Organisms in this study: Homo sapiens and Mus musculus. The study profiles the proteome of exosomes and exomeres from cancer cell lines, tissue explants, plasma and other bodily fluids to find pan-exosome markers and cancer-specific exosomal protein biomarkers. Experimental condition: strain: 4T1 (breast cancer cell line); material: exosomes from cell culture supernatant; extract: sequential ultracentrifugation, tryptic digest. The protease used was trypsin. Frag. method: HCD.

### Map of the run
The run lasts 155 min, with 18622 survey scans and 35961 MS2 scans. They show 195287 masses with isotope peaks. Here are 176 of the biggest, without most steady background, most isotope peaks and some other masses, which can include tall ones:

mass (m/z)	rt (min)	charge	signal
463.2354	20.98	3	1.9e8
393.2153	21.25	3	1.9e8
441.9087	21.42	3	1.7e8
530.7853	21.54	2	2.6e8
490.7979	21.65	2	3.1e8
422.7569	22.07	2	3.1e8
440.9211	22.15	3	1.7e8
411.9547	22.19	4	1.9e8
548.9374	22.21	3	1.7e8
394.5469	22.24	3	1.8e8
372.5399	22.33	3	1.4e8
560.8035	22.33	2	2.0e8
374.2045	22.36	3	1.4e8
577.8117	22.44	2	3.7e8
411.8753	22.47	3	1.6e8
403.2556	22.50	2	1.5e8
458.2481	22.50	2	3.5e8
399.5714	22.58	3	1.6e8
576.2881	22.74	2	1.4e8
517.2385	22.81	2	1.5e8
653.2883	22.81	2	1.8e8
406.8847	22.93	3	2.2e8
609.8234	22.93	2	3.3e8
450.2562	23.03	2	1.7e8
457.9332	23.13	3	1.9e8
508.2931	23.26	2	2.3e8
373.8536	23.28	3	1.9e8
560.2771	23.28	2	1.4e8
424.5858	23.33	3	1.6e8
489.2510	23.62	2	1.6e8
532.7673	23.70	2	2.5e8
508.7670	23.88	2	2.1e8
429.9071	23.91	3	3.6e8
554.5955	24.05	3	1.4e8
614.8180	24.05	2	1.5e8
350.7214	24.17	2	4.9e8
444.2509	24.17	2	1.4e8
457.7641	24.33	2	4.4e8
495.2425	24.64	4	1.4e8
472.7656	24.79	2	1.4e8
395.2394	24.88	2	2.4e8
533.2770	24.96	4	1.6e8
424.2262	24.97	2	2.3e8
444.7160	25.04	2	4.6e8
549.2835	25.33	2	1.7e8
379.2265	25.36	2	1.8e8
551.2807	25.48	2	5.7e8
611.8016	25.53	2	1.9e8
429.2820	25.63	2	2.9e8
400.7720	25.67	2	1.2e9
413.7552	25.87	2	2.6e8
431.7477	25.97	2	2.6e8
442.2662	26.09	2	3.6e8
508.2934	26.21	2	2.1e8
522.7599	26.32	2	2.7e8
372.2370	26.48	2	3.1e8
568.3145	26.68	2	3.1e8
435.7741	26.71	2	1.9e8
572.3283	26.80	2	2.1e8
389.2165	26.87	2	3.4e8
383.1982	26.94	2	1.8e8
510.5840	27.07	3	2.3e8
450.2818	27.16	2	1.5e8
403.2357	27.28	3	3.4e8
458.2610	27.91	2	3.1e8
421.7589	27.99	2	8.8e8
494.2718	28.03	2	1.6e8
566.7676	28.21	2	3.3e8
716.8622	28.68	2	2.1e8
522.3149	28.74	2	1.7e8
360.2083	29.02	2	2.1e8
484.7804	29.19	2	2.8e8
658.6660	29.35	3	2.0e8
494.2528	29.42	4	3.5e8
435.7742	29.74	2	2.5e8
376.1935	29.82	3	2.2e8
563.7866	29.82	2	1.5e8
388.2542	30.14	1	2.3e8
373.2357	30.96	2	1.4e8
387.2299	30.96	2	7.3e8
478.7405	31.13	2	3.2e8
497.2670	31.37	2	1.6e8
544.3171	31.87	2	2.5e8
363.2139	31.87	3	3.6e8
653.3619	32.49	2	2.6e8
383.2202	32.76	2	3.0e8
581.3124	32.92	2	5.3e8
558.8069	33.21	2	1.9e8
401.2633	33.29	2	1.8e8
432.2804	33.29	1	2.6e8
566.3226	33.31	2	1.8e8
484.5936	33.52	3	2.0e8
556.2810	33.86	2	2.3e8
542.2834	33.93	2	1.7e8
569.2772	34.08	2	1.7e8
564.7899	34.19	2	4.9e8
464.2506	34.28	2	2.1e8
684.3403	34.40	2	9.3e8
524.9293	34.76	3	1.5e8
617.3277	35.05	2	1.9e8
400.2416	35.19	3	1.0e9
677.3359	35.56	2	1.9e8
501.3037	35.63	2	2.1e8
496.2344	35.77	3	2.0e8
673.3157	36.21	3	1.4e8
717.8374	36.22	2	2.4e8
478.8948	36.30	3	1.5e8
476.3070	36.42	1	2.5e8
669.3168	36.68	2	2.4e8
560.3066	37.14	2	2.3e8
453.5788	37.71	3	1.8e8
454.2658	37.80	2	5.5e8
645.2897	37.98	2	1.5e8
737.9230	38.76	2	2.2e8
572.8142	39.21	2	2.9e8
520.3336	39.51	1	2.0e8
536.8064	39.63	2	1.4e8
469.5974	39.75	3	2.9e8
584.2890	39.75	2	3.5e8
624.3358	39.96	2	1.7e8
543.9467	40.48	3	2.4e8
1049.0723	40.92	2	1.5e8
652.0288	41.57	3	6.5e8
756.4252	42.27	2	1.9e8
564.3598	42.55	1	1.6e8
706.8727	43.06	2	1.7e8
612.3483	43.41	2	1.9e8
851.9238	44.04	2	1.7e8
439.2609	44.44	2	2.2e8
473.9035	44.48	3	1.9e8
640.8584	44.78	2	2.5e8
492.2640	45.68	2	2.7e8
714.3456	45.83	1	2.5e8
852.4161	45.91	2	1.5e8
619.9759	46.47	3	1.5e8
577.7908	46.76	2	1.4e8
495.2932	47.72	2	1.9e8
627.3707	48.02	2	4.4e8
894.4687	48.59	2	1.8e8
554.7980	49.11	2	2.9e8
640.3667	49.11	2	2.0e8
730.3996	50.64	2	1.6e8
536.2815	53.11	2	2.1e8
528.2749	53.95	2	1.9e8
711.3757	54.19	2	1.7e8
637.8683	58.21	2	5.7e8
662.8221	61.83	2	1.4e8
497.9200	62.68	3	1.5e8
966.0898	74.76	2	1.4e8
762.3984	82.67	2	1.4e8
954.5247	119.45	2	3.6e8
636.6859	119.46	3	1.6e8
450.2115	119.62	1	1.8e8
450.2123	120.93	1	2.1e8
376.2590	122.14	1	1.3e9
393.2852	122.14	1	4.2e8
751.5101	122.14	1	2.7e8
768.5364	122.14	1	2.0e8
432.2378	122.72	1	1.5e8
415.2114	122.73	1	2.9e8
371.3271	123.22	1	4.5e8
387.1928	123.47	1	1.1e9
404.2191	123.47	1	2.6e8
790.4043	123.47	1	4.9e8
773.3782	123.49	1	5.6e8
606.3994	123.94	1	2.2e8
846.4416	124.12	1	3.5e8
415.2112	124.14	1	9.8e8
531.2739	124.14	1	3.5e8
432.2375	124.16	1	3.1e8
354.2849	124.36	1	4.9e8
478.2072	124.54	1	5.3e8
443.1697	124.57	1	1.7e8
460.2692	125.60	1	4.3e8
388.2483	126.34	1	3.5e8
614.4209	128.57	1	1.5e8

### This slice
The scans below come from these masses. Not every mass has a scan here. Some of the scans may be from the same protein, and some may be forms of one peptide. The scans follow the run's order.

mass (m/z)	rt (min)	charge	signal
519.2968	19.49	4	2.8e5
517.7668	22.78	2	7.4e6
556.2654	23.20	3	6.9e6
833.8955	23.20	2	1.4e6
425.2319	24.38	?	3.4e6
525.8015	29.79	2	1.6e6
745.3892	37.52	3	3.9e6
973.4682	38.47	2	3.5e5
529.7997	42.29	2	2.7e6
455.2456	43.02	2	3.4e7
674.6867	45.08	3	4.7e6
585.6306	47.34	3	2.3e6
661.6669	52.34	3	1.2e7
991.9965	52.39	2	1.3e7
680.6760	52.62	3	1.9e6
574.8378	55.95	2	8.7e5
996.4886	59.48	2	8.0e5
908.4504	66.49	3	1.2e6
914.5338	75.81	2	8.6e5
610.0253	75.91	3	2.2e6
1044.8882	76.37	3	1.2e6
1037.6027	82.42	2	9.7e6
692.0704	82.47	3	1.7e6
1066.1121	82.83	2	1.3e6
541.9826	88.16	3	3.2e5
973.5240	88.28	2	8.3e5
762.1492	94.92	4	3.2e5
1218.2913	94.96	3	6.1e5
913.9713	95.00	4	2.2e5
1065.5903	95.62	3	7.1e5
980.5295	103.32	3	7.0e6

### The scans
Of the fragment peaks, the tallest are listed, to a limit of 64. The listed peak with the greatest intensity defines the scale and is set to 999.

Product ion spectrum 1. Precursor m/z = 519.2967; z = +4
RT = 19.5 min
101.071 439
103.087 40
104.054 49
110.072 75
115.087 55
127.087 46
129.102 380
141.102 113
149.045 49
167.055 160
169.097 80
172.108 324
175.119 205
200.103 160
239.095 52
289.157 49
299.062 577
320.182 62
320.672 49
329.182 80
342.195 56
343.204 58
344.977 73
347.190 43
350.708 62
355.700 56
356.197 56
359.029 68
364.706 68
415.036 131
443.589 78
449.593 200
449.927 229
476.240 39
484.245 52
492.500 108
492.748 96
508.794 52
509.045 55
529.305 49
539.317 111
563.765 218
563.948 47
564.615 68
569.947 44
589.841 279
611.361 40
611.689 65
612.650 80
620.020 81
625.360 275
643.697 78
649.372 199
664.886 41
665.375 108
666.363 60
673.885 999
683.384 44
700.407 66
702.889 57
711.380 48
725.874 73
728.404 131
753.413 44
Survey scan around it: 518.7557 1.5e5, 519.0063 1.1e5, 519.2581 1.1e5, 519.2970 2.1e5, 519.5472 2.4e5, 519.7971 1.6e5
Putative peptide: no confident match

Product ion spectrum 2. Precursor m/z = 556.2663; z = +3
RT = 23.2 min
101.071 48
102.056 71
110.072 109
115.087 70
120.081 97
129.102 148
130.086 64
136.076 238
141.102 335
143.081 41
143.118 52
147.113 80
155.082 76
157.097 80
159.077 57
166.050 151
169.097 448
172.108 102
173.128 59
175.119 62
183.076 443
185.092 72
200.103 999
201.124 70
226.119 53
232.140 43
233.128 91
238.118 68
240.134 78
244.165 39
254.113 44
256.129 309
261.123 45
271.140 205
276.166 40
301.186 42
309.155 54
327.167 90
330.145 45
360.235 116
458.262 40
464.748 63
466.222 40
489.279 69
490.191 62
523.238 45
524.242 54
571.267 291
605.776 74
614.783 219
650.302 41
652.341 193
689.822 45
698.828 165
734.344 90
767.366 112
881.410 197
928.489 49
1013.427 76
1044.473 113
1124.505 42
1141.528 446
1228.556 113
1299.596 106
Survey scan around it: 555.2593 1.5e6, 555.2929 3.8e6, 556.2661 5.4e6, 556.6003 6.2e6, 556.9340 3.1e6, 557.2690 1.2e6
Putative peptide: AQAPASPYNDYEGRK (high)
Fragment ions: [(101.071, "Q immonium"), (102.056, "E immonium"), (129.102, "y1-H2O"), (130.086, "y1-NH3"), (136.076, "Y immonium"), (141.102, "int AP-CO"), (147.113, "y1"), (157.097, "int SP-CO"), (159.077, "int AS"), (169.097, "int AP"), (172.108, "a2"), (183.076, "b2-NH3"), (185.092, "int SP"), (200.103, "b2"), (233.128, "int PY-CO"), (238.118, "int PAS-H2O"), (240.134, "int APA"), (254.113, "b3-NH3"), (256.129, "int PAS"), (261.123, "int PY"), (271.140, "b3"), (327.167, "int APAS"), (360.235, "y3"), (466.222, "y12³⁺"), (489.279, "y4"), (490.191, "int PYND"), (571.267, "y9²⁺"), (605.776, "y10-H2O²⁺"), (614.783, "y10²⁺"), (650.302, "y11²⁺"), (652.341, "y5"), (689.822, "y12-H2O²⁺"), (698.828, "y12²⁺"), (734.344, "y13²⁺"), (767.366, "y6"), (881.410, "y7"), (1044.473, "y8"), (1124.505, "y9-NH3"), (1141.528, "y9"), (1228.556, "y10"), (1299.596, "y11")]

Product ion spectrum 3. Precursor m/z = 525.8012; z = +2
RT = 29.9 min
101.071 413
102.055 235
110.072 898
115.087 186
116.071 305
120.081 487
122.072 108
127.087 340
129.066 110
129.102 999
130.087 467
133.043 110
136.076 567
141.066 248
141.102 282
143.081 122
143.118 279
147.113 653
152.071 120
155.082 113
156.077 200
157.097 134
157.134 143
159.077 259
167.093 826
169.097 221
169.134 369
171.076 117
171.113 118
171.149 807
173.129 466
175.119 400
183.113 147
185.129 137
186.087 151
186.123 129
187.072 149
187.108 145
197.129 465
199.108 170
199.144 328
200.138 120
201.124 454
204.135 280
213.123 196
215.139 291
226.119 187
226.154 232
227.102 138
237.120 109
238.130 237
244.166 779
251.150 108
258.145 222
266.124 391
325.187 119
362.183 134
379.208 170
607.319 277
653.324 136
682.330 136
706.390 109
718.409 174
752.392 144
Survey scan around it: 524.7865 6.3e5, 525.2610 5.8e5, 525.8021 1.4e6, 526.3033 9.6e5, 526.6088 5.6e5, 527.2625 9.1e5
Putative peptide: H[Carbamidomethyl]ALLDVTPK (low) or [Carbamidomethyl]-HALLDVTPK (very low)
Fragment ions (best match): [(110.072, "H immonium"), (129.102, "y1-H2O"), (130.087, "y1-NH3"), (147.113, "y1"), (167.093, "a1"), (226.154, "y2-H2O"), (238.130, "a2"), (244.166, "y2"), (266.124, "b2"), (379.208, "b3"), (607.319, "b5"), (706.390, "b6")]

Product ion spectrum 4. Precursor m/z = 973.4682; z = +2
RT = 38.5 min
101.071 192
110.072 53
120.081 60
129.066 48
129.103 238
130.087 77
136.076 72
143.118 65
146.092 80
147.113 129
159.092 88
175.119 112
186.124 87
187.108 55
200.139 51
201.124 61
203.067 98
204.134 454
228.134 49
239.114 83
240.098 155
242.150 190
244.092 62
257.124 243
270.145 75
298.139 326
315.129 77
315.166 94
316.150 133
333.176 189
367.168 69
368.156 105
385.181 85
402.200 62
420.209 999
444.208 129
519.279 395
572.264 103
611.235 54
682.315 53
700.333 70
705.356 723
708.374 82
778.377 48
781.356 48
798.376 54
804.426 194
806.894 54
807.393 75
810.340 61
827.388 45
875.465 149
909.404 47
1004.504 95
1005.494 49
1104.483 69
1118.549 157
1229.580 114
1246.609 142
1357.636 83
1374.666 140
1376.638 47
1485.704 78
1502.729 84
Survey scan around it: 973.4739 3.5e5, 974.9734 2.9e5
Putative peptide: DSIQQQQNEAVWVSEGK (high)
Fragment ions: [(101.071, "Q immonium"), (129.103, "y1-H2O"), (130.087, "y1-NH3"), (147.113, "y1"), (159.092, "W immonium"), (186.124, "y2-H2O"), (187.108, "y2-NH3"), (201.124, "int SI"), (203.067, "b2"), (204.134, "y2"), (242.150, "int IQ"), (244.092, "int NE"), (257.124, "int QQ"), (298.139, "b3-H2O"), (315.129, "int NEA"), (315.166, "y3-H2O"), (316.150, "b3"), (333.176, "y3"), (385.181, "int QQQ"), (402.200, "y4-H2O"), (420.209, "y4"), (444.208, "b4"), (519.279, "y5"), (572.264, "b5"), (682.315, "b6-H2O"), (700.333, "b6"), (705.356, "y6"), (804.426, "y7"), (806.894, "y14-H2O²⁺"), (807.393, "y14-H2O²⁺ 13C"), (875.465, "y8"), (1004.504, "y9"), (1118.549, "y10"), (1229.580, "y11-NH3"), (1246.609, "y11"), (1357.636, "y12-NH3"), (1374.666, "y12"), (1485.704, "y13-NH3"), (1502.729, "y13")]

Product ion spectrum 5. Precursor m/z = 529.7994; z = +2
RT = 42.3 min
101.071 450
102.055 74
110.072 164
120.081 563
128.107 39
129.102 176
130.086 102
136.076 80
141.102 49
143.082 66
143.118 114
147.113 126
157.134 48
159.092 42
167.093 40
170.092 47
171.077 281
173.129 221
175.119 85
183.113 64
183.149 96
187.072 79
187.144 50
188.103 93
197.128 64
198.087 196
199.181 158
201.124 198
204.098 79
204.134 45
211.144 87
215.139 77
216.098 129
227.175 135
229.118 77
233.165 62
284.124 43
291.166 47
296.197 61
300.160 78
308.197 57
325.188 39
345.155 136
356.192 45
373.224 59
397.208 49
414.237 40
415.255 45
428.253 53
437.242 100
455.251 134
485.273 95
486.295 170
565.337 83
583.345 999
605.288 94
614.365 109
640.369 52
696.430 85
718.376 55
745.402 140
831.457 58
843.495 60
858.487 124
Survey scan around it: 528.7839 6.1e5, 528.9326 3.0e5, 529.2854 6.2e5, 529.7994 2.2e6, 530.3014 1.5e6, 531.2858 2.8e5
Putative peptide: [Carbamidomethyl]-ASFIPPLEK (medium)
Fragment ions: [(101.071, "a1"), (102.055, "E immonium"), (120.081, "F immonium"), (129.102, "y1-H2O"), (130.086, "y1-NH3"), (147.113, "y1"), (183.149, "int IP-CO"), (188.103, "a2"), (198.087, "b2-H2O"), (211.144, "int IP"), (216.098, "b2"), (308.197, "int IPP"), (345.155, "b3-H2O"), (437.242, "int PPLE"), (486.295, "y4"), (565.337, "y5-H2O"), (583.345, "y5"), (696.430, "y6"), (843.495, "y7")]

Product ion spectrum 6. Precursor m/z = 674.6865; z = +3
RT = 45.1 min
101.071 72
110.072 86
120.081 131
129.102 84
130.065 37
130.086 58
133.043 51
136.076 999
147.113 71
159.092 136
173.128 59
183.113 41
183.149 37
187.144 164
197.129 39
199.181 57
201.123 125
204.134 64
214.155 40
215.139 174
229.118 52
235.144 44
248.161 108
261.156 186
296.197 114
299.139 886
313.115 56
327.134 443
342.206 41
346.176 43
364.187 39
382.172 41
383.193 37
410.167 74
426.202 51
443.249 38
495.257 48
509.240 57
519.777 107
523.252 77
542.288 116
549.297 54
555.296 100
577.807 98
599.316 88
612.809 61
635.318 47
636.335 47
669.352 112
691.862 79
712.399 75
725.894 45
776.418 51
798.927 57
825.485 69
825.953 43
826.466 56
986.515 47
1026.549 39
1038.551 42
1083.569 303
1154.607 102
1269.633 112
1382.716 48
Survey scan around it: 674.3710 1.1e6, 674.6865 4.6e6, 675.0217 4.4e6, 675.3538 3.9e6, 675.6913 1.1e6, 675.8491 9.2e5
Putative peptide: GVPEASGPQNNGKQLRPSGK as its M+1 isotope (very low)
Fragment ions: [(101.071, "Q immonium"), (129.102, "a2"), (130.086, "y1-NH3"), (147.113, "y1"), (204.134, "y2"), (383.193, "b4"), (523.252, "b6-H2O"), (712.399, "y13²⁺")]

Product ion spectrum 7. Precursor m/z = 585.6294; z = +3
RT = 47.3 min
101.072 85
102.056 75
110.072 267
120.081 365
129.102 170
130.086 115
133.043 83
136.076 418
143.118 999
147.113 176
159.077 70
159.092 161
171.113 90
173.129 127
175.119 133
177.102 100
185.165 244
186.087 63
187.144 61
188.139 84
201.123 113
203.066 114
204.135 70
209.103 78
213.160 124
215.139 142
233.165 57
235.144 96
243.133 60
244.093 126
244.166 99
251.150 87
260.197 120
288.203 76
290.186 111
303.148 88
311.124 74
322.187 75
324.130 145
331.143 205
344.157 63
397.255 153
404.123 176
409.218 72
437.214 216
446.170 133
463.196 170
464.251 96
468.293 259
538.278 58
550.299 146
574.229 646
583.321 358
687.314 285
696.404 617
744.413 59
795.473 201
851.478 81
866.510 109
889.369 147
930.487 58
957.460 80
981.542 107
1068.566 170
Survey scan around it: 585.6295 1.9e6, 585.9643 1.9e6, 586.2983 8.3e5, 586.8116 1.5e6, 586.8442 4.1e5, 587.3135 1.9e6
Putative peptide: [Carbamidomethyl]-IC[Carbamidomethyl]DQISDAVLDAHLK (fairly high)
Fragment ions: [(101.072, "Q immonium"), (110.072, "H immonium"), (129.102, "y1-H2O"), (130.086, "y1-NH3"), (133.043, "C(cam) immonium"), (143.118, "a1"), (147.113, "y1"), (171.113, "b1"), (173.129, "int IS-CO"), (185.165, "int VL-CO"), (201.123, "int IS"), (203.066, "int SD"), (209.103, "int AH"), (213.160, "int VL"), (244.093, "int DQ"), (251.150, "int HL"), (260.197, "y2"), (303.148, "a2"), (322.187, "int AHL"), (324.130, "int DAH"), (331.143, "b2"), (397.255, "y3"), (404.123, "int C[Carbamidomethyl]DQ"), (437.214, "int LDAH"), (446.170, "b3"), (468.293, "y4"), (574.229, "b4"), (583.321, "y5"), (687.314, "b5"), (696.404, "y6"), (795.473, "y7"), (866.510, "y8"), (889.369, "b7"), (981.542, "y9"), (1068.566, "y10")]

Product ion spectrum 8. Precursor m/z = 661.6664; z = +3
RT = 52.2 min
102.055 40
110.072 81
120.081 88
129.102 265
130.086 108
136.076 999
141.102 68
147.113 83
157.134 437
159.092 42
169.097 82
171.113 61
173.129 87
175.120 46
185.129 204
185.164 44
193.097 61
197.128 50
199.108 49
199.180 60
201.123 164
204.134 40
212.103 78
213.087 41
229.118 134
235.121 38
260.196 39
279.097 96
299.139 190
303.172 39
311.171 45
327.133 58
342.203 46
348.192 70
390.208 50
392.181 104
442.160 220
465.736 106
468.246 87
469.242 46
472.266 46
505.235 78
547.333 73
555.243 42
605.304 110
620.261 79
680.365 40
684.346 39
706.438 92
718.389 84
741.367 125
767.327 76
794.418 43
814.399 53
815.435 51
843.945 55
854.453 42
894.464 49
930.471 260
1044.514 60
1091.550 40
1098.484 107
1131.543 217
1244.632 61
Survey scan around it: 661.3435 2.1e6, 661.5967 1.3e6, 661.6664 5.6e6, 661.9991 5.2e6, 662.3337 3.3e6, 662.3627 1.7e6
Putative peptide: ALYYDLISNPDIHGTYK (high)
Fragment ions: [(110.072, "H immonium"), (129.102, "y1-H2O"), (130.086, "y1-NH3"), (136.076, "Y immonium"), (147.113, "y1"), (157.134, "a2"), (173.129, "int IS-CO"), (185.129, "b2"), (201.123, "int IS"), (212.103, "int NP"), (213.087, "int PD"), (229.118, "int DL"), (279.097, "int YD"), (299.139, "int YY-CO"), (327.133, "int YY"), (342.203, "int DLI"), (348.192, "b3"), (392.181, "int YDL"), (442.160, "int YYD"), (465.736, "y8²⁺"), (468.246, "y4"), (555.243, "int LYYD"), (605.304, "y5"), (718.389, "y6"), (930.471, "y8"), (1044.514, "y9"), (1131.543, "y10"), (1244.632, "y11")]

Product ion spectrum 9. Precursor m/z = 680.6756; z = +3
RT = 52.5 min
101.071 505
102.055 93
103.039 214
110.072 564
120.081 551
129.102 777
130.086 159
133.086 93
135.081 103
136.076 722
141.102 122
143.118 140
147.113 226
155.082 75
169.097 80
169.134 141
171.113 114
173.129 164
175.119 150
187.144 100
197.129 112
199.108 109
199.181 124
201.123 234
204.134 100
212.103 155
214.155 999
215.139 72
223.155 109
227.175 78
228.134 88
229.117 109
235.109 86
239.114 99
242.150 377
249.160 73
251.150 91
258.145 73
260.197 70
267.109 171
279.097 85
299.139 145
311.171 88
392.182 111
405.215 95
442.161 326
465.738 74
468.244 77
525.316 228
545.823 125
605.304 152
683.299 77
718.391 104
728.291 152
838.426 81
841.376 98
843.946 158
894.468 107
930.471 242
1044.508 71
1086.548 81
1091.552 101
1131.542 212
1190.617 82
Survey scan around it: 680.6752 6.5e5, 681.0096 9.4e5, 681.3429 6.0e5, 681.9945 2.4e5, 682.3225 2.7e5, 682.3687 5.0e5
Compared with scan 8, the neutral mass is about 57.03 Da heavier. Recurring here: scan 8's y1, y4, y5, y6, y8, y8²⁺, y9 and y10. Shifted by that mass: scan 8's b2 to 242.150, b3 to 405.215.
Putative peptide: [Carbamidomethyl]-ALYYDLISNPDIHGTYK (medium)
Fragment ions: [(101.071, "a1"), (110.072, "H immonium"), (129.102, "y1-H2O"), (130.086, "y1-NH3"), (136.076, "Y immonium"), (147.113, "y1"), (173.129, "int IS-CO"), (199.181, "int LI-CO"), (201.123, "int IS"), (212.103, "int NP"), (214.155, "a2"), (223.155, "int IH-CO"), (227.175, "int LI"), (229.117, "int DL"), (242.150, "b2"), (251.150, "int IH"), (279.097, "int YD"), (392.182, "int YDL"), (405.215, "b3"), (442.161, "int YYD"), (465.738, "y8²⁺"), (468.244, "y4"), (605.304, "y5"), (683.299, "b5"), (718.391, "y6"), (930.471, "y8"), (1044.508, "y9"), (1131.542, "y10")]

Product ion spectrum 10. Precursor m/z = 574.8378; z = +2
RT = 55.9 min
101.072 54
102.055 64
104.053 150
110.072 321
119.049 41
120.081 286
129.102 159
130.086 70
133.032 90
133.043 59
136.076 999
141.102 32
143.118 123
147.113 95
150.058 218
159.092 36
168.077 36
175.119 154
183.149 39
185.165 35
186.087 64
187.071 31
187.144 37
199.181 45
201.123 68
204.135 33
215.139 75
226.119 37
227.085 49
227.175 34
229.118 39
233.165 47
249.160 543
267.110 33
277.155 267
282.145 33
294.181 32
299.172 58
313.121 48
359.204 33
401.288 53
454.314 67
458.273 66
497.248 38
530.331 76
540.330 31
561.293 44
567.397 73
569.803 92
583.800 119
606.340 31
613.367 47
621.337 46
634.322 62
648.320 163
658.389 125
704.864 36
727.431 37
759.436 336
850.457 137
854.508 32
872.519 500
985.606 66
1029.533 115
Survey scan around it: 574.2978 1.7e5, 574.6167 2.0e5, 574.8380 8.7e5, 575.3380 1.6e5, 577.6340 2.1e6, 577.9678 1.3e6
Putative peptide: YLLTQELLR (high)
Fragment ions: [(101.072, "Q immonium"), (102.055, "E immonium"), (136.076, "Y immonium"), (175.119, "y1"), (187.144, "int LT-CO"), (199.181, "int LL-CO"), (215.139, "int LT"), (227.175, "int LL"), (249.160, "a2"), (277.155, "b2"), (401.288, "y3"), (530.331, "y4"), (658.389, "y5"), (759.436, "y6"), (854.508, "y7-H2O"), (872.519, "y7"), (985.606, "y8")]

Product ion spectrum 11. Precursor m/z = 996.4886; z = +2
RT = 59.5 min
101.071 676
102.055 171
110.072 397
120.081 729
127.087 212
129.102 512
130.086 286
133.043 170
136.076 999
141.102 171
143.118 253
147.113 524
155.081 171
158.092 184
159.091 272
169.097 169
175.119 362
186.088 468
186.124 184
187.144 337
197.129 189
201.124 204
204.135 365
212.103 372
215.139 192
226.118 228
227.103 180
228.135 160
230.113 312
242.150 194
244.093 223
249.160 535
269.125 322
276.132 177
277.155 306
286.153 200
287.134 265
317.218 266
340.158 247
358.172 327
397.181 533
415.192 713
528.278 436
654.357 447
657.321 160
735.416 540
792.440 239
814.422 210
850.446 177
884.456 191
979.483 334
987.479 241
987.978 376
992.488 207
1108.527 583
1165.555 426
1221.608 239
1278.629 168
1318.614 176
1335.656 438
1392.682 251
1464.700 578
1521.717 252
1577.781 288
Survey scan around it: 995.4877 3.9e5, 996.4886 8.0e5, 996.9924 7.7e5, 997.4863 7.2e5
Putative peptide: [Carbamidomethyl]-AGTQIENIEEDFRDGLK (medium)
Fragment ions: [(101.071, "a1"), (102.055, "E immonium"), (120.081, "F immonium"), (129.102, "y1-H2O"), (130.086, "y1-NH3"), (147.113, "y1"), (158.092, "a2"), (186.088, "b2"), (212.103, "int TQ-H2O"), (228.135, "int NI"), (230.113, "int TQ"), (242.150, "int QI"), (244.093, "int EN"), (269.125, "b3-H2O"), (287.134, "b3"), (317.218, "y3"), (397.181, "b4-H2O"), (415.192, "b4"), (528.278, "b5"), (657.321, "b6"), (735.416, "y6"), (850.446, "y7"), (884.456, "b8"), (979.483, "y8"), (987.479, "prec-H2O²⁺"), (987.978, "prec-NH3²⁺"), (1108.527, "y9"), (1221.608, "y10"), (1335.656, "y11"), (1464.700, "y12"), (1577.781, "y13")]

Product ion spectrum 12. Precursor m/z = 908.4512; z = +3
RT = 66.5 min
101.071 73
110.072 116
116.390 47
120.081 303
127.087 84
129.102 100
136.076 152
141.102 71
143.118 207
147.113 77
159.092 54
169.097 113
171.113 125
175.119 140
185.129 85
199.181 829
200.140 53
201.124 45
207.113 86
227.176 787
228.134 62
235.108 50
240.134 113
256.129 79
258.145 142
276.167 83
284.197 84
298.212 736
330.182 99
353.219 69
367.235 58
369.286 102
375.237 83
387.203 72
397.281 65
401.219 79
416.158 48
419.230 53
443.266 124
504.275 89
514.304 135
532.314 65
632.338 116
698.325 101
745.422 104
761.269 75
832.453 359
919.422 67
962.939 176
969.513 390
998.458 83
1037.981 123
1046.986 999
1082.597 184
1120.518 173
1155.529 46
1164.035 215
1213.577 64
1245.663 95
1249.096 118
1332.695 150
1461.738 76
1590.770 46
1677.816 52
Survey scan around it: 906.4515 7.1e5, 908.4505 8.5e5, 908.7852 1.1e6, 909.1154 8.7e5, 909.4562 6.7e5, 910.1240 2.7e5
Putative peptide: IIAVSFPASC[Carbamidomethyl]SEESYLHSLQEVTR (high)
Fragment ions: [(101.071, "Q immonium"), (110.072, "H immonium"), (120.081, "F immonium"), (136.076, "Y immonium"), (141.102, "int PA-CO"), (143.118, "int AV-CO"), (169.097, "int PA"), (171.113, "int AV"), (175.119, "y1"), (185.129, "int IA"), (199.181, "a2"), (201.124, "int SL"), (207.113, "int SF-CO"), (227.176, "b2"), (235.108, "int SF"), (240.134, "int AVS-H2O"), (256.129, "int PAS"), (258.145, "int AVS"), (276.167, "y2"), (284.197, "int IAV"), (298.212, "b3"), (369.286, "a4"), (375.237, "y3"), (397.281, "b4"), (416.158, "int PASC[Carbamidomethyl]"), (504.275, "y4"), (632.338, "y5"), (745.422, "y6"), (832.453, "y7"), (919.422, "y15²⁺"), (962.939, "y16²⁺"), (969.513, "y8"), (998.458, "y17²⁺"), (1037.981, "y18-H2O²⁺"), (1046.986, "y18²⁺"), (1082.597, "y9"), (1120.518, "y19²⁺"), (1155.529, "y20-NH3²⁺"), (1164.035, "y20²⁺"), (1213.577, "y21²⁺"), (1245.663, "y10"), (1249.096, "y22²⁺"), (1332.695, "y11"), (1461.738, "y12"), (1590.770, "y13"), (1677.816, "y14")]

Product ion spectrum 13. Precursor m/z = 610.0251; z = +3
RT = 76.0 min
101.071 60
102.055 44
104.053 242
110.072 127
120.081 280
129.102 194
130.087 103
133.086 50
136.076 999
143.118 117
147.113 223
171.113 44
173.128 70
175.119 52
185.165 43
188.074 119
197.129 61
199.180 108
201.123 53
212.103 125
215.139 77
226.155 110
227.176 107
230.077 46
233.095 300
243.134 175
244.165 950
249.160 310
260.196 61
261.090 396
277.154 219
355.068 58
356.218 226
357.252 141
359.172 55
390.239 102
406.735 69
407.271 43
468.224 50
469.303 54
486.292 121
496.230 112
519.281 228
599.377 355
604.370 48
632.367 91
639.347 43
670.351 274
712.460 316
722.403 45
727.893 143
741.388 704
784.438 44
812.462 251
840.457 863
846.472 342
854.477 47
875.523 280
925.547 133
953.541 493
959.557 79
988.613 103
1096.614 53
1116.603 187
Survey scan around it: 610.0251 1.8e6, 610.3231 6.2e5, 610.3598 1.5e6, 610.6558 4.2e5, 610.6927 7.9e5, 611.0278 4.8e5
Putative peptide: GLVREDAVLYLLEIPK (high)
Fragment ions: [(102.055, "E immonium"), (129.102, "y1-H2O"), (130.087, "y1-NH3"), (136.076, "Y immonium"), (143.118, "a2"), (147.113, "y1"), (171.113, "b2"), (199.180, "int LL-CO"), (215.139, "int LE-CO"), (226.155, "y2-H2O"), (227.176, "int LL"), (243.134, "int LE"), (244.165, "y2"), (249.160, "int LY-CO"), (277.154, "int LY"), (356.218, "int LLE"), (357.252, "y3"), (390.239, "int LYL"), (469.303, "int LLEI"), (486.292, "y4"), (519.281, "int YLLE"), (599.377, "y5"), (670.351, "b6"), (712.460, "y6"), (727.893, "b13-NH3²⁺"), (741.388, "b7"), (784.438, "b14-NH3²⁺"), (812.462, "a8"), (840.457, "b8"), (875.523, "y7"), (925.547, "a9"), (953.541, "b9"), (988.613, "y8"), (1116.603, "b10")]

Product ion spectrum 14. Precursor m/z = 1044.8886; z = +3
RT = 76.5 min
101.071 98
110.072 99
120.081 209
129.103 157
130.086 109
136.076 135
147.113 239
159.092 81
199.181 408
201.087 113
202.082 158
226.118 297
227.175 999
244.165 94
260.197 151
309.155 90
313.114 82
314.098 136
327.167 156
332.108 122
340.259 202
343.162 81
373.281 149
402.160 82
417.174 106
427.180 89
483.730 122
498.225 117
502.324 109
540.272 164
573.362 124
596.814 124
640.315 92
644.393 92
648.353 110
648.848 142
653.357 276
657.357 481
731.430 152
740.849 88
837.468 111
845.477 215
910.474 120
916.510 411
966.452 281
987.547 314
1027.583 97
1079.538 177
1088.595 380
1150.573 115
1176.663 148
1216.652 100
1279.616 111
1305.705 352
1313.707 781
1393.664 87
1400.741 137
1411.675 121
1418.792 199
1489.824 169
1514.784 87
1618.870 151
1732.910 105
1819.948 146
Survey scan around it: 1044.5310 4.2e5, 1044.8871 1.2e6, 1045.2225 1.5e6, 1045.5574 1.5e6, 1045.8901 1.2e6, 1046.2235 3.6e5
Putative peptide: LLIPERDPLEEIAENSPQTAANSAAELLK (high)
Fragment ions: [(101.071, "Q immonium"), (129.103, "y1-H2O"), (130.086, "y1-NH3"), (147.113, "y1"), (199.181, "a2"), (201.087, "int AE"), (202.082, "int NS"), (226.118, "int PQ"), (227.175, "b2"), (260.197, "y2"), (309.155, "int PQT-H2O"), (327.167, "int PQT"), (340.259, "b3"), (373.281, "y3"), (402.160, "int AENS"), (502.324, "y4"), (573.362, "y5"), (644.393, "y6"), (648.353, "y13-H2O²⁺"), (648.848, "y13-NH3²⁺"), (653.357, "b11²⁺"), (657.357, "y13²⁺"), (731.430, "y7"), (845.477, "y8"), (910.474, "b16²⁺"), (916.510, "y9"), (987.547, "y10"), (1088.595, "y11"), (1176.663, "b10"), (1216.652, "y12"), (1305.705, "b11"), (1313.707, "y13"), (1400.741, "y14"), (1418.792, "b12"), (1489.824, "b13"), (1514.784, "y15"), (1618.870, "b14"), (1732.910, "b15"), (1819.948, "b16")]

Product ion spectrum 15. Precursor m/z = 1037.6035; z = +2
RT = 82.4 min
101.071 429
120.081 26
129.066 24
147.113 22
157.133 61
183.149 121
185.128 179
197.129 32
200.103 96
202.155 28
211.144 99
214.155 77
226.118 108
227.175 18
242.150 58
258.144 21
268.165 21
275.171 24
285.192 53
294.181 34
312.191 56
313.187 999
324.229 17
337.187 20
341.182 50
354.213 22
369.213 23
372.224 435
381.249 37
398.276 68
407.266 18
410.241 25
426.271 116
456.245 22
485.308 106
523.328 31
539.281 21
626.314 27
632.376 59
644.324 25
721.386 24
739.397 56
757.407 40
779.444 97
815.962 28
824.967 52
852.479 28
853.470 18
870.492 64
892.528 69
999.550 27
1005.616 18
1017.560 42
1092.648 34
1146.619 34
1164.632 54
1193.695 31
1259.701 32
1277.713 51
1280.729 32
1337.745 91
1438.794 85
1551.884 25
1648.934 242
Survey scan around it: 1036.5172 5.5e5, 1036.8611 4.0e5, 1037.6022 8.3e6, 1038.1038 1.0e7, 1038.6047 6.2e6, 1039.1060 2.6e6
Putative peptide: IAQLPLTGSTSIIFFLPQK (high)
Fragment ions: [(101.071, "Q immonium"), (120.081, "F immonium"), (147.113, "y1"), (157.133, "a2"), (183.149, "int LP-CO"), (185.128, "b2"), (200.103, "int AQ"), (211.144, "int LP"), (214.155, "int QL-CO"), (226.118, "int PQ"), (227.175, "int II"), (242.150, "int QL"), (258.144, "y2-NH3"), (275.171, "y2"), (285.192, "a3"), (294.181, "int PLT-H2O"), (312.191, "int PLT"), (313.187, "b3"), (324.229, "int LPL"), (354.213, "y3-H2O"), (369.213, "int PLTG"), (372.224, "y3"), (398.276, "a4"), (410.241, "int AQLP"), (426.271, "b4"), (456.245, "int PLTGS"), (485.308, "y4"), (523.328, "b5"), (632.376, "y5"), (779.444, "y6"), (815.962, "y15-H2O²⁺"), (824.967, "y15²⁺"), (892.528, "y7"), (1005.616, "y8"), (1092.648, "y9"), (1193.695, "y10"), (1280.729, "y11"), (1337.745, "y12"), (1438.794, "y13"), (1551.884, "y14"), (1648.934, "y15")]

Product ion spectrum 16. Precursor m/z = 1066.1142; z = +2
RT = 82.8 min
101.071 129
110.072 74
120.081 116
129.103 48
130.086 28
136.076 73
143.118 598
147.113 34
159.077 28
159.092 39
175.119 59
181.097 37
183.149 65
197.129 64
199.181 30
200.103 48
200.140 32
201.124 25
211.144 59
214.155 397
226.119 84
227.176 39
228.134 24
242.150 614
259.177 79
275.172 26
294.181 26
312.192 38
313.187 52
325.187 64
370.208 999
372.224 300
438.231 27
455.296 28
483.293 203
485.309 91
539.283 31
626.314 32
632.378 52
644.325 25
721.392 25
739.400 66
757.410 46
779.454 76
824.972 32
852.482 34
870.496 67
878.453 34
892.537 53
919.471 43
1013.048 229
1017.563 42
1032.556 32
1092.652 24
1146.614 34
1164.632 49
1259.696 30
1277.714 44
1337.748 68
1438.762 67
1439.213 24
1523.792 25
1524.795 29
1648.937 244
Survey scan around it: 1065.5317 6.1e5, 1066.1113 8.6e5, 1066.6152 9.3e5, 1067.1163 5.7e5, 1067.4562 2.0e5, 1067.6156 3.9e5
Against scan 15, this peptide measures about 57.02 Da heavier. Recurring here: scan 15's y4, y5, y6, y7, y9, y12, y15 and y15²⁺. Moved by the same mass: scan 15's b2 to 242.150, b3 to 370.208, b4 to 483.293.
Putative peptide: [Carbamidomethyl]-IAQLPLTGSTSIIFFLPQK (medium)
Fragment ions: [(101.071, "Q immonium"), (120.081, "F immonium"), (129.103, "y1-H2O"), (130.086, "y1-NH3"), (143.118, "a1"), (147.113, "y1"), (159.077, "int TG"), (183.149, "int LP-CO"), (199.181, "int II-CO"), (200.103, "int AQ"), (201.124, "int SI"), (211.144, "int LP"), (214.155, "a2"), (226.119, "int PQ"), (227.176, "int II"), (242.150, "b2"), (275.172, "y2"), (294.181, "int PLT-H2O"), (312.192, "int PLT"), (313.187, "int AQL"), (370.208, "b3"), (372.224, "y3"), (455.296, "a4"), (483.293, "b4"), (485.309, "y4"), (632.378, "y5"), (779.454, "y6"), (824.972, "y15²⁺"), (892.537, "y7"), (1092.652, "y9"), (1337.748, "y12"), (1648.937, "y15")]

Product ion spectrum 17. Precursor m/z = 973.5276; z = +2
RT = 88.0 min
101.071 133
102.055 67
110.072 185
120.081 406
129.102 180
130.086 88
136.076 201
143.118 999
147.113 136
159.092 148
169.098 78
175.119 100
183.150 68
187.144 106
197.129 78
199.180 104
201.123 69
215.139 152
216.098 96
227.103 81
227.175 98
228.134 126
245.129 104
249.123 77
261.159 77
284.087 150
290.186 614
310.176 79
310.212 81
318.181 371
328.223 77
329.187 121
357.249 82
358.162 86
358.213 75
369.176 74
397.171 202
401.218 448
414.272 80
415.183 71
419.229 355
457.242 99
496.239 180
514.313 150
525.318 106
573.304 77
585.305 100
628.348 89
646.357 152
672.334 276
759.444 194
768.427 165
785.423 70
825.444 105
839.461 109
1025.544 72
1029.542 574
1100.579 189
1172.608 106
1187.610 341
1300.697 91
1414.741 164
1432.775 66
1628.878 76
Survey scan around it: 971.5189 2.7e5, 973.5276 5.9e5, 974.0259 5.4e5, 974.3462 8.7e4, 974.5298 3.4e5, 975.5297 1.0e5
Putative peptide: [Carbamidomethyl]-IFTLNLSAPFISQFYK (medium)
Fragment ions: [(101.071, "Q immonium"), (120.081, "F immonium"), (129.102, "y1-H2O"), (130.086, "y1-NH3"), (136.076, "Y immonium"), (143.118, "a1"), (147.113, "y1"), (169.098, "int AP"), (187.144, "int TL-CO"), (197.129, "int TL-H2O"), (201.123, "int LS"), (215.139, "int TL"), (216.098, "int SQ"), (228.134, "int LN"), (245.129, "int PF"), (249.123, "int FT"), (261.159, "int FI"), (290.186, "a2"), (310.176, "y2"), (318.181, "b2"), (358.213, "int PFI"), (401.218, "b3-H2O"), (419.229, "b3"), (457.242, "y3"), (573.304, "int PFISQ"), (585.305, "y4"), (628.348, "b5-H2O"), (646.357, "b5"), (672.334, "y5"), (759.444, "b6"), (785.423, "y6"), (1029.542, "y8"), (1100.579, "y9"), (1187.610, "y10"), (1300.697, "y11"), (1414.741, "y12"), (1628.878, "y14")]

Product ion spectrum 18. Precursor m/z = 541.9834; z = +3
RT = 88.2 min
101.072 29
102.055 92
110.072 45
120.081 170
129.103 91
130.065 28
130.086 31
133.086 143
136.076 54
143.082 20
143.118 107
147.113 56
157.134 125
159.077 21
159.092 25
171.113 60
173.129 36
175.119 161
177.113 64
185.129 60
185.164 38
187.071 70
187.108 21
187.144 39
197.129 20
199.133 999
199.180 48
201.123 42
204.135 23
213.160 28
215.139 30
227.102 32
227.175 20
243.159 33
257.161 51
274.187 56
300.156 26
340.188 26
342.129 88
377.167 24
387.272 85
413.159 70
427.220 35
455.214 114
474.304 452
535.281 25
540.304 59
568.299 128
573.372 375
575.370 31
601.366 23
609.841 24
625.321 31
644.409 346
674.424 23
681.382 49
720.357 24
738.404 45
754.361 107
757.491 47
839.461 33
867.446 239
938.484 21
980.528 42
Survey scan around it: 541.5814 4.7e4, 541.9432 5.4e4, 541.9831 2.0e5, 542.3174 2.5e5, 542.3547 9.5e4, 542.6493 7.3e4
Putative peptide: IPEDILGEIAVSIVR (high)
Fragment ions: [(102.055, "E immonium"), (175.119, "y1"), (257.161, "y2-NH3"), (274.187, "y2"), (300.156, "int LGE"), (340.188, "b3"), (342.129, "int PED"), (387.272, "y3"), (427.220, "a4"), (455.214, "b4"), (474.304, "y4"), (540.304, "a5"), (568.299, "b5"), (573.372, "y5"), (625.321, "int PEDILG"), (644.409, "y6"), (681.382, "b6"), (738.404, "b7"), (757.491, "y7"), (867.446, "b8"), (980.528, "b9")]

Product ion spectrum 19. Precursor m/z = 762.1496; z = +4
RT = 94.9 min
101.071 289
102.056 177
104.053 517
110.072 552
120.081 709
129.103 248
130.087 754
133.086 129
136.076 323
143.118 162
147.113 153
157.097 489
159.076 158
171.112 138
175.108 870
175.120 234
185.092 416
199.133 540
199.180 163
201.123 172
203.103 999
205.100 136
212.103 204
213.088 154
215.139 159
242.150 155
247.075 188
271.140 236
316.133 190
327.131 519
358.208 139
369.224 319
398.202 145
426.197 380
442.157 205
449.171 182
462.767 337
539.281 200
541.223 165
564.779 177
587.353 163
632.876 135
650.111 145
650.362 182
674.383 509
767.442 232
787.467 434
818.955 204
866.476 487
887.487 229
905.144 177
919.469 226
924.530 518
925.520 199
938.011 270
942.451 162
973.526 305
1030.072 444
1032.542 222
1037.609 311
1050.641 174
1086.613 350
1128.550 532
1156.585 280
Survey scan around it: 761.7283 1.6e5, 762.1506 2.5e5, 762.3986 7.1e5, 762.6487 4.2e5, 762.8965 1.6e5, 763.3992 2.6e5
Putative peptide: TTMDPNDVILATHASVDNLLHLSGLLER (high)
Fragment ions: [(102.056, "E immonium"), (104.053, "M immonium"), (110.072, "H immonium"), (143.118, "int GL-CO"), (159.076, "int AS"), (171.112, "int GL"), (175.108, "a2"), (175.120, "y1"), (185.092, "b2-H2O"), (201.123, "int LS"), (203.103, "b2"), (212.103, "int PN"), (213.088, "int DP"), (247.075, "int MD"), (316.133, "b3-H2O"), (327.131, "int DPN"), (426.197, "int PNDV"), (442.157, "int DPND"), (449.171, "b4"), (462.767, "y8²⁺"), (539.281, "int PNDVI"), (587.353, "y5"), (632.876, "y11²⁺"), (674.383, "y6"), (787.467, "y7"), (818.955, "y15²⁺"), (866.476, "y24³⁺"), (887.487, "y16²⁺"), (924.530, "y8"), (938.011, "y17²⁺"), (973.526, "y18²⁺"), (1030.072, "y19²⁺"), (1037.609, "y9"), (1086.613, "y20²⁺")]

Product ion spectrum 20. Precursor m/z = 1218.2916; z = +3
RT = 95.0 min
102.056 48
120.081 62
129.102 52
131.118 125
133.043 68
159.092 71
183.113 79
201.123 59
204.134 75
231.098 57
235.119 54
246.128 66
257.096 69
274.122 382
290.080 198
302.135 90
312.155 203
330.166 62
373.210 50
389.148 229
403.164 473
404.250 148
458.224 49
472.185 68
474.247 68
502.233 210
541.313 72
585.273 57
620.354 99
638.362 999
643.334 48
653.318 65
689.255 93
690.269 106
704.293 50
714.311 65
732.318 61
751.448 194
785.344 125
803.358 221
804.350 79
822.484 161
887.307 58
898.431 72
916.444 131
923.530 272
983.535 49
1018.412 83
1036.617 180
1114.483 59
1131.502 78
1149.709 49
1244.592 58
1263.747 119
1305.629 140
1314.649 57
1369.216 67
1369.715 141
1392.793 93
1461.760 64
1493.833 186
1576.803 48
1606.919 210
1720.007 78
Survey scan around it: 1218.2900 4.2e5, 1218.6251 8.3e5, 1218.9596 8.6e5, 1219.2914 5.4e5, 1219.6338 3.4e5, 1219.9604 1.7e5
Putative peptide: LC[Carbamidomethyl]EVTEAIGDC[Carbamidomethyl]ENLSELILTENLLTALPHSLGK (high)
Fragment ions: [(102.056, "E immonium"), (129.102, "y1-H2O"), (133.043, "C(cam) immonium"), (183.113, "int VT-H2O"), (201.123, "int VT"), (204.134, "y2"), (231.098, "int TE"), (235.119, "int PH"), (246.128, "a2"), (274.122, "b2"), (290.080, "int C[Carbamidomethyl]E"), (302.135, "int TEA"), (312.155, "int EVT-H2O"), (330.166, "int EVT"), (389.148, "int C[Carbamidomethyl]EV"), (403.164, "b3"), (404.250, "y4"), (458.224, "int LTEN"), (502.233, "b4"), (541.313, "y5"), (585.273, "b5-H2O"), (620.354, "y6-H2O"), (638.362, "y6"), (714.311, "b6-H2O"), (732.318, "b6"), (751.448, "y7"), (785.344, "b7-H2O"), (803.358, "b7"), (822.484, "y8"), (898.431, "b8-H2O"), (916.444, "b8"), (923.530, "y9"), (1036.617, "y10"), (1149.709, "y11"), (1263.747, "y12"), (1369.216, "y25²⁺"), (1369.715, "y25²⁺ 13C"), (1392.793, "y13"), (1493.833, "y14"), (1606.919, "y15"), (1720.007, "y16")]

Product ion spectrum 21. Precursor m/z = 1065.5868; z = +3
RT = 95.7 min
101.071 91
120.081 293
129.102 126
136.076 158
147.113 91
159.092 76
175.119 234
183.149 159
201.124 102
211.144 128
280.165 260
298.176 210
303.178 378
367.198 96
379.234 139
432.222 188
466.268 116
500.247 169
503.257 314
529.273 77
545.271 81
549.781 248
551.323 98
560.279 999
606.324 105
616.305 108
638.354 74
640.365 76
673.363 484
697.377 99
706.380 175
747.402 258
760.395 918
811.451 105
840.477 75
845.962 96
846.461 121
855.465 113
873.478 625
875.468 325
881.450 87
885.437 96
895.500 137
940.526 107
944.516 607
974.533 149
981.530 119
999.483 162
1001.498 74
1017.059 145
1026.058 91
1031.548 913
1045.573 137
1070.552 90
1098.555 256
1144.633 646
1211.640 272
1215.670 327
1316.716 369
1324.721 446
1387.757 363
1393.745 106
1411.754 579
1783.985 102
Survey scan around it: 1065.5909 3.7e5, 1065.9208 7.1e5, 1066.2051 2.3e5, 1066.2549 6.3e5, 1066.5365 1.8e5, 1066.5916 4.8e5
Putative peptide: VRSGESPTANVLLSPLSVATALSALSLGAEQR (high)
Fragment ions: [(101.071, "Q immonium"), (120.081, "b2-NH3²⁺"), (175.119, "y1"), (183.149, "int PL-CO"), (201.124, "int LS"), (211.144, "int PL"), (280.165, "int LSP-H2O"), (298.176, "int LSP"), (303.178, "y2"), (432.222, "y3"), (500.247, "b10²⁺"), (503.257, "y4"), (529.273, "b5"), (549.781, "b11²⁺"), (560.279, "y5"), (606.324, "b12²⁺"), (616.305, "b6"), (673.363, "y6"), (697.377, "b14-H2O²⁺"), (706.380, "b14²⁺"), (760.395, "y7"), (811.451, "b16²⁺"), (845.962, "b17-H2O²⁺"), (846.461, "b17-H2O²⁺ 13C"), (855.465, "y8-H2O"), (873.478, "y8"), (885.437, "b9"), (895.500, "b18-H2O²⁺"), (944.516, "y9"), (981.530, "b20-H2O²⁺"), (999.483, "b10"), (1017.059, "b21-H2O²⁺"), (1026.058, "b21²⁺"), (1031.548, "y10"), (1070.552, "a11"), (1098.555, "b11"), (1144.633, "y11"), (1211.640, "b12"), (1215.670, "y12"), (1316.716, "y13"), (1324.721, "b13"), (1387.757, "y14"), (1393.745, "b14-H2O"), (1411.754, "b14"), (1783.985, "y18")]

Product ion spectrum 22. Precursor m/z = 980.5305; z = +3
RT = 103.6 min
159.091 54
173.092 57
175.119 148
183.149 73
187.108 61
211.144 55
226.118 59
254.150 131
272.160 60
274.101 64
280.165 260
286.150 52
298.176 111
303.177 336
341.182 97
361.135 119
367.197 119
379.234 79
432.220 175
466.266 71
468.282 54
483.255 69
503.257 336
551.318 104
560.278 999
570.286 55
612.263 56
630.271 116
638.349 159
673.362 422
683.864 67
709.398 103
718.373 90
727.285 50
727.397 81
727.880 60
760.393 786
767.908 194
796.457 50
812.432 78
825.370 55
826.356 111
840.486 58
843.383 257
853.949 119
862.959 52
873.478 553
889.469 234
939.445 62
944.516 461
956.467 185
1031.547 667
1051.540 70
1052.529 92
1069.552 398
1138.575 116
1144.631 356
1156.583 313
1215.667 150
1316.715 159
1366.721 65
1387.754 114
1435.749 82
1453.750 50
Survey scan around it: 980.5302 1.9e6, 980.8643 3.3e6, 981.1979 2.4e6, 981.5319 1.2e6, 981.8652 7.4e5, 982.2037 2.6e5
Relative to scan 21, the neutral mass is about 255.17 Da lighter. Recurring here: scan 21's y7, y8, y9, y10, y11, y12, y13 and y14. Moved by the same mass: that scan's b5 to 274.101 (b3 here), b6 to 361.135 (b4 here), b9 to 630.271 (b7 here), b11 to 843.383 (b9 here), b12 to 956.467 (b10 here).
Putative peptide: SGESPTANVLLSPLSVATALSALSLGAEQR (high)
Fragment ions: [(173.092, "int TA"), (175.119, "y1"), (183.149, "int PL-CO"), (187.108, "int SV"), (211.144, "int PL"), (254.150, "int VAT-H2O"), (272.160, "int VAT"), (274.101, "b3"), (280.165, "int LSP-H2O"), (286.150, "y2-NH3"), (298.176, "int LSP"), (303.177, "y2"), (361.135, "b4"), (432.220, "y3"), (468.282, "int PLSVA"), (483.255, "int PTANV"), (503.257, "y4"), (560.278, "y5"), (612.263, "b7-H2O"), (630.271, "b7"), (673.362, "y6"), (727.285, "b8-NH3"), (760.393, "y7"), (825.370, "b9-H2O"), (826.356, "b9-NH3"), (843.383, "b9"), (873.478, "y8"), (939.445, "b10-NH3"), (944.516, "y9"), (956.467, "b10"), (1031.547, "y10"), (1051.540, "b11-H2O"), (1052.529, "b11-NH3"), (1069.552, "b11"), (1138.575, "b12-H2O"), (1144.631, "y11"), (1156.583, "b12"), (1215.667, "y12"), (1316.715, "y13"), (1366.721, "b14"), (1387.754, "y14"), (1435.749, "b15-H2O"), (1453.750, "b15")]

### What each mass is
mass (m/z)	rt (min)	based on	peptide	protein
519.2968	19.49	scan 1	unknown	-
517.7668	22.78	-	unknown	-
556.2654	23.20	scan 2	AQAPASPYNDYEGRK	Gprc5a
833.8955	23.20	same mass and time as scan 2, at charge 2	AQAPASPYNDYEGRK	Gprc5a
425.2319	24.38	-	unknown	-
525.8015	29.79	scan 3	H[Carbamidomethyl]ALLDVTPK (uncertain)	Tjp2, if the peptide is right
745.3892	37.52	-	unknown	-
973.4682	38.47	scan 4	DSIQQQQNEAVWVSEGK	Tjp2
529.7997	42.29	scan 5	[Carbamidomethyl]-ASFIPPLEK (uncertain)	SERPINF1 of Bos taurus, a contaminant, if the peptide is right
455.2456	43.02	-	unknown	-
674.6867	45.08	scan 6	GVPEASGPQNNGKQLRPSGK as its M+1 isotope (only a guess)	-
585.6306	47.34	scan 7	[Carbamidomethyl]-IC[Carbamidomethyl]DQISDAVLDAHLK	Mat1a
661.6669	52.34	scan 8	ALYYDLISNPDIHGTYK	SERPINF1 of Bos taurus, a contaminant
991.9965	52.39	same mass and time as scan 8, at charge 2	ALYYDLISNPDIHGTYK	SERPINF1 of Bos taurus, a contaminant
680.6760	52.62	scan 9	[Carbamidomethyl]-ALYYDLISNPDIHGTYK (uncertain)	SERPINF1 of Bos taurus, a contaminant, if the peptide is right
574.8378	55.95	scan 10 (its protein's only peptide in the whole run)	YLLTQELLR	Piezo1 (rests on one peptide)
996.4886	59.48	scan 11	[Carbamidomethyl]-AGTQIENIEEDFRDGLK (uncertain)	Actn1, if the peptide is right
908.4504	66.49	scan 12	IIAVSFPASC[Carbamidomethyl]SEESYLHSLQEVTR	Tns3
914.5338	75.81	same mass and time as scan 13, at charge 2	GLVREDAVLYLLEIPK	Tjp2
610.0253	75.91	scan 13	GLVREDAVLYLLEIPK	Tjp2
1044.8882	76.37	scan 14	LLIPERDPLEEIAENSPQTAANSAAELLK	Tns3
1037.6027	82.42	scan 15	IAQLPLTGSTSIIFFLPQK	SERPINF1 of Bos taurus, a contaminant
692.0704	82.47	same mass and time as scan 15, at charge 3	IAQLPLTGSTSIIFFLPQK	SERPINF1 of Bos taurus, a contaminant
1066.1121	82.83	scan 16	[Carbamidomethyl]-IAQLPLTGSTSIIFFLPQK (uncertain)	SERPINF1 of Bos taurus, a contaminant, if the peptide is right
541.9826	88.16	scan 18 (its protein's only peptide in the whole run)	IPEDILGEIAVSIVR	Map2k3 (rests on one peptide)
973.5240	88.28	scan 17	[Carbamidomethyl]-IFTLNLSAPFISQFYK (uncertain)	ADK, if the peptide is right
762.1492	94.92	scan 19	TTMDPNDVILATHASVDNLLHLSGLLER	B4GAT1
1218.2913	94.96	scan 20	LC[Carbamidomethyl]EVTEAIGDC[Carbamidomethyl]ENLSELILTENLLTALPHSLGK	Scrib
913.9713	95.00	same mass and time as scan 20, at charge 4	LC[Carbamidomethyl]EVTEAIGDC[Carbamidomethyl]ENLSELILTENLLTALPHSLGK	Scrib
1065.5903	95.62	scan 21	VRSGESPTANVLLSPLSVATALSALSLGAEQR	SERPINF1 of Bos taurus, a contaminant
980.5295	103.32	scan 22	SGESPTANVLLSPLSVATALSALSLGAEQR	SERPINF1 of Bos taurus, a contaminant

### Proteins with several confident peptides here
- Scans 4 and 13: 2 peptides of Tight junction protein 2 (Tjp2, Q9Z0U1). These scans cover residues 545-560 and 855-871 of its 1167 residues. Scan 3 may belong here too.
- Scans 8, 15, 21 and 22: 4 peptides of Pigment epithelium-derived factor (SERPINF1, Q95121, Bos taurus), a common contaminant. These scans cover residues 66-97, 105-121 and 261-279 of its 416 residues. Scans 5, 9 and 16 may belong here too.
- Scans 12 and 14: 2 peptides of Tensin-3 (Tns3, Q5SSZ5). These scans cover residues 16-39 and 1273-1301 of its 1440 residues.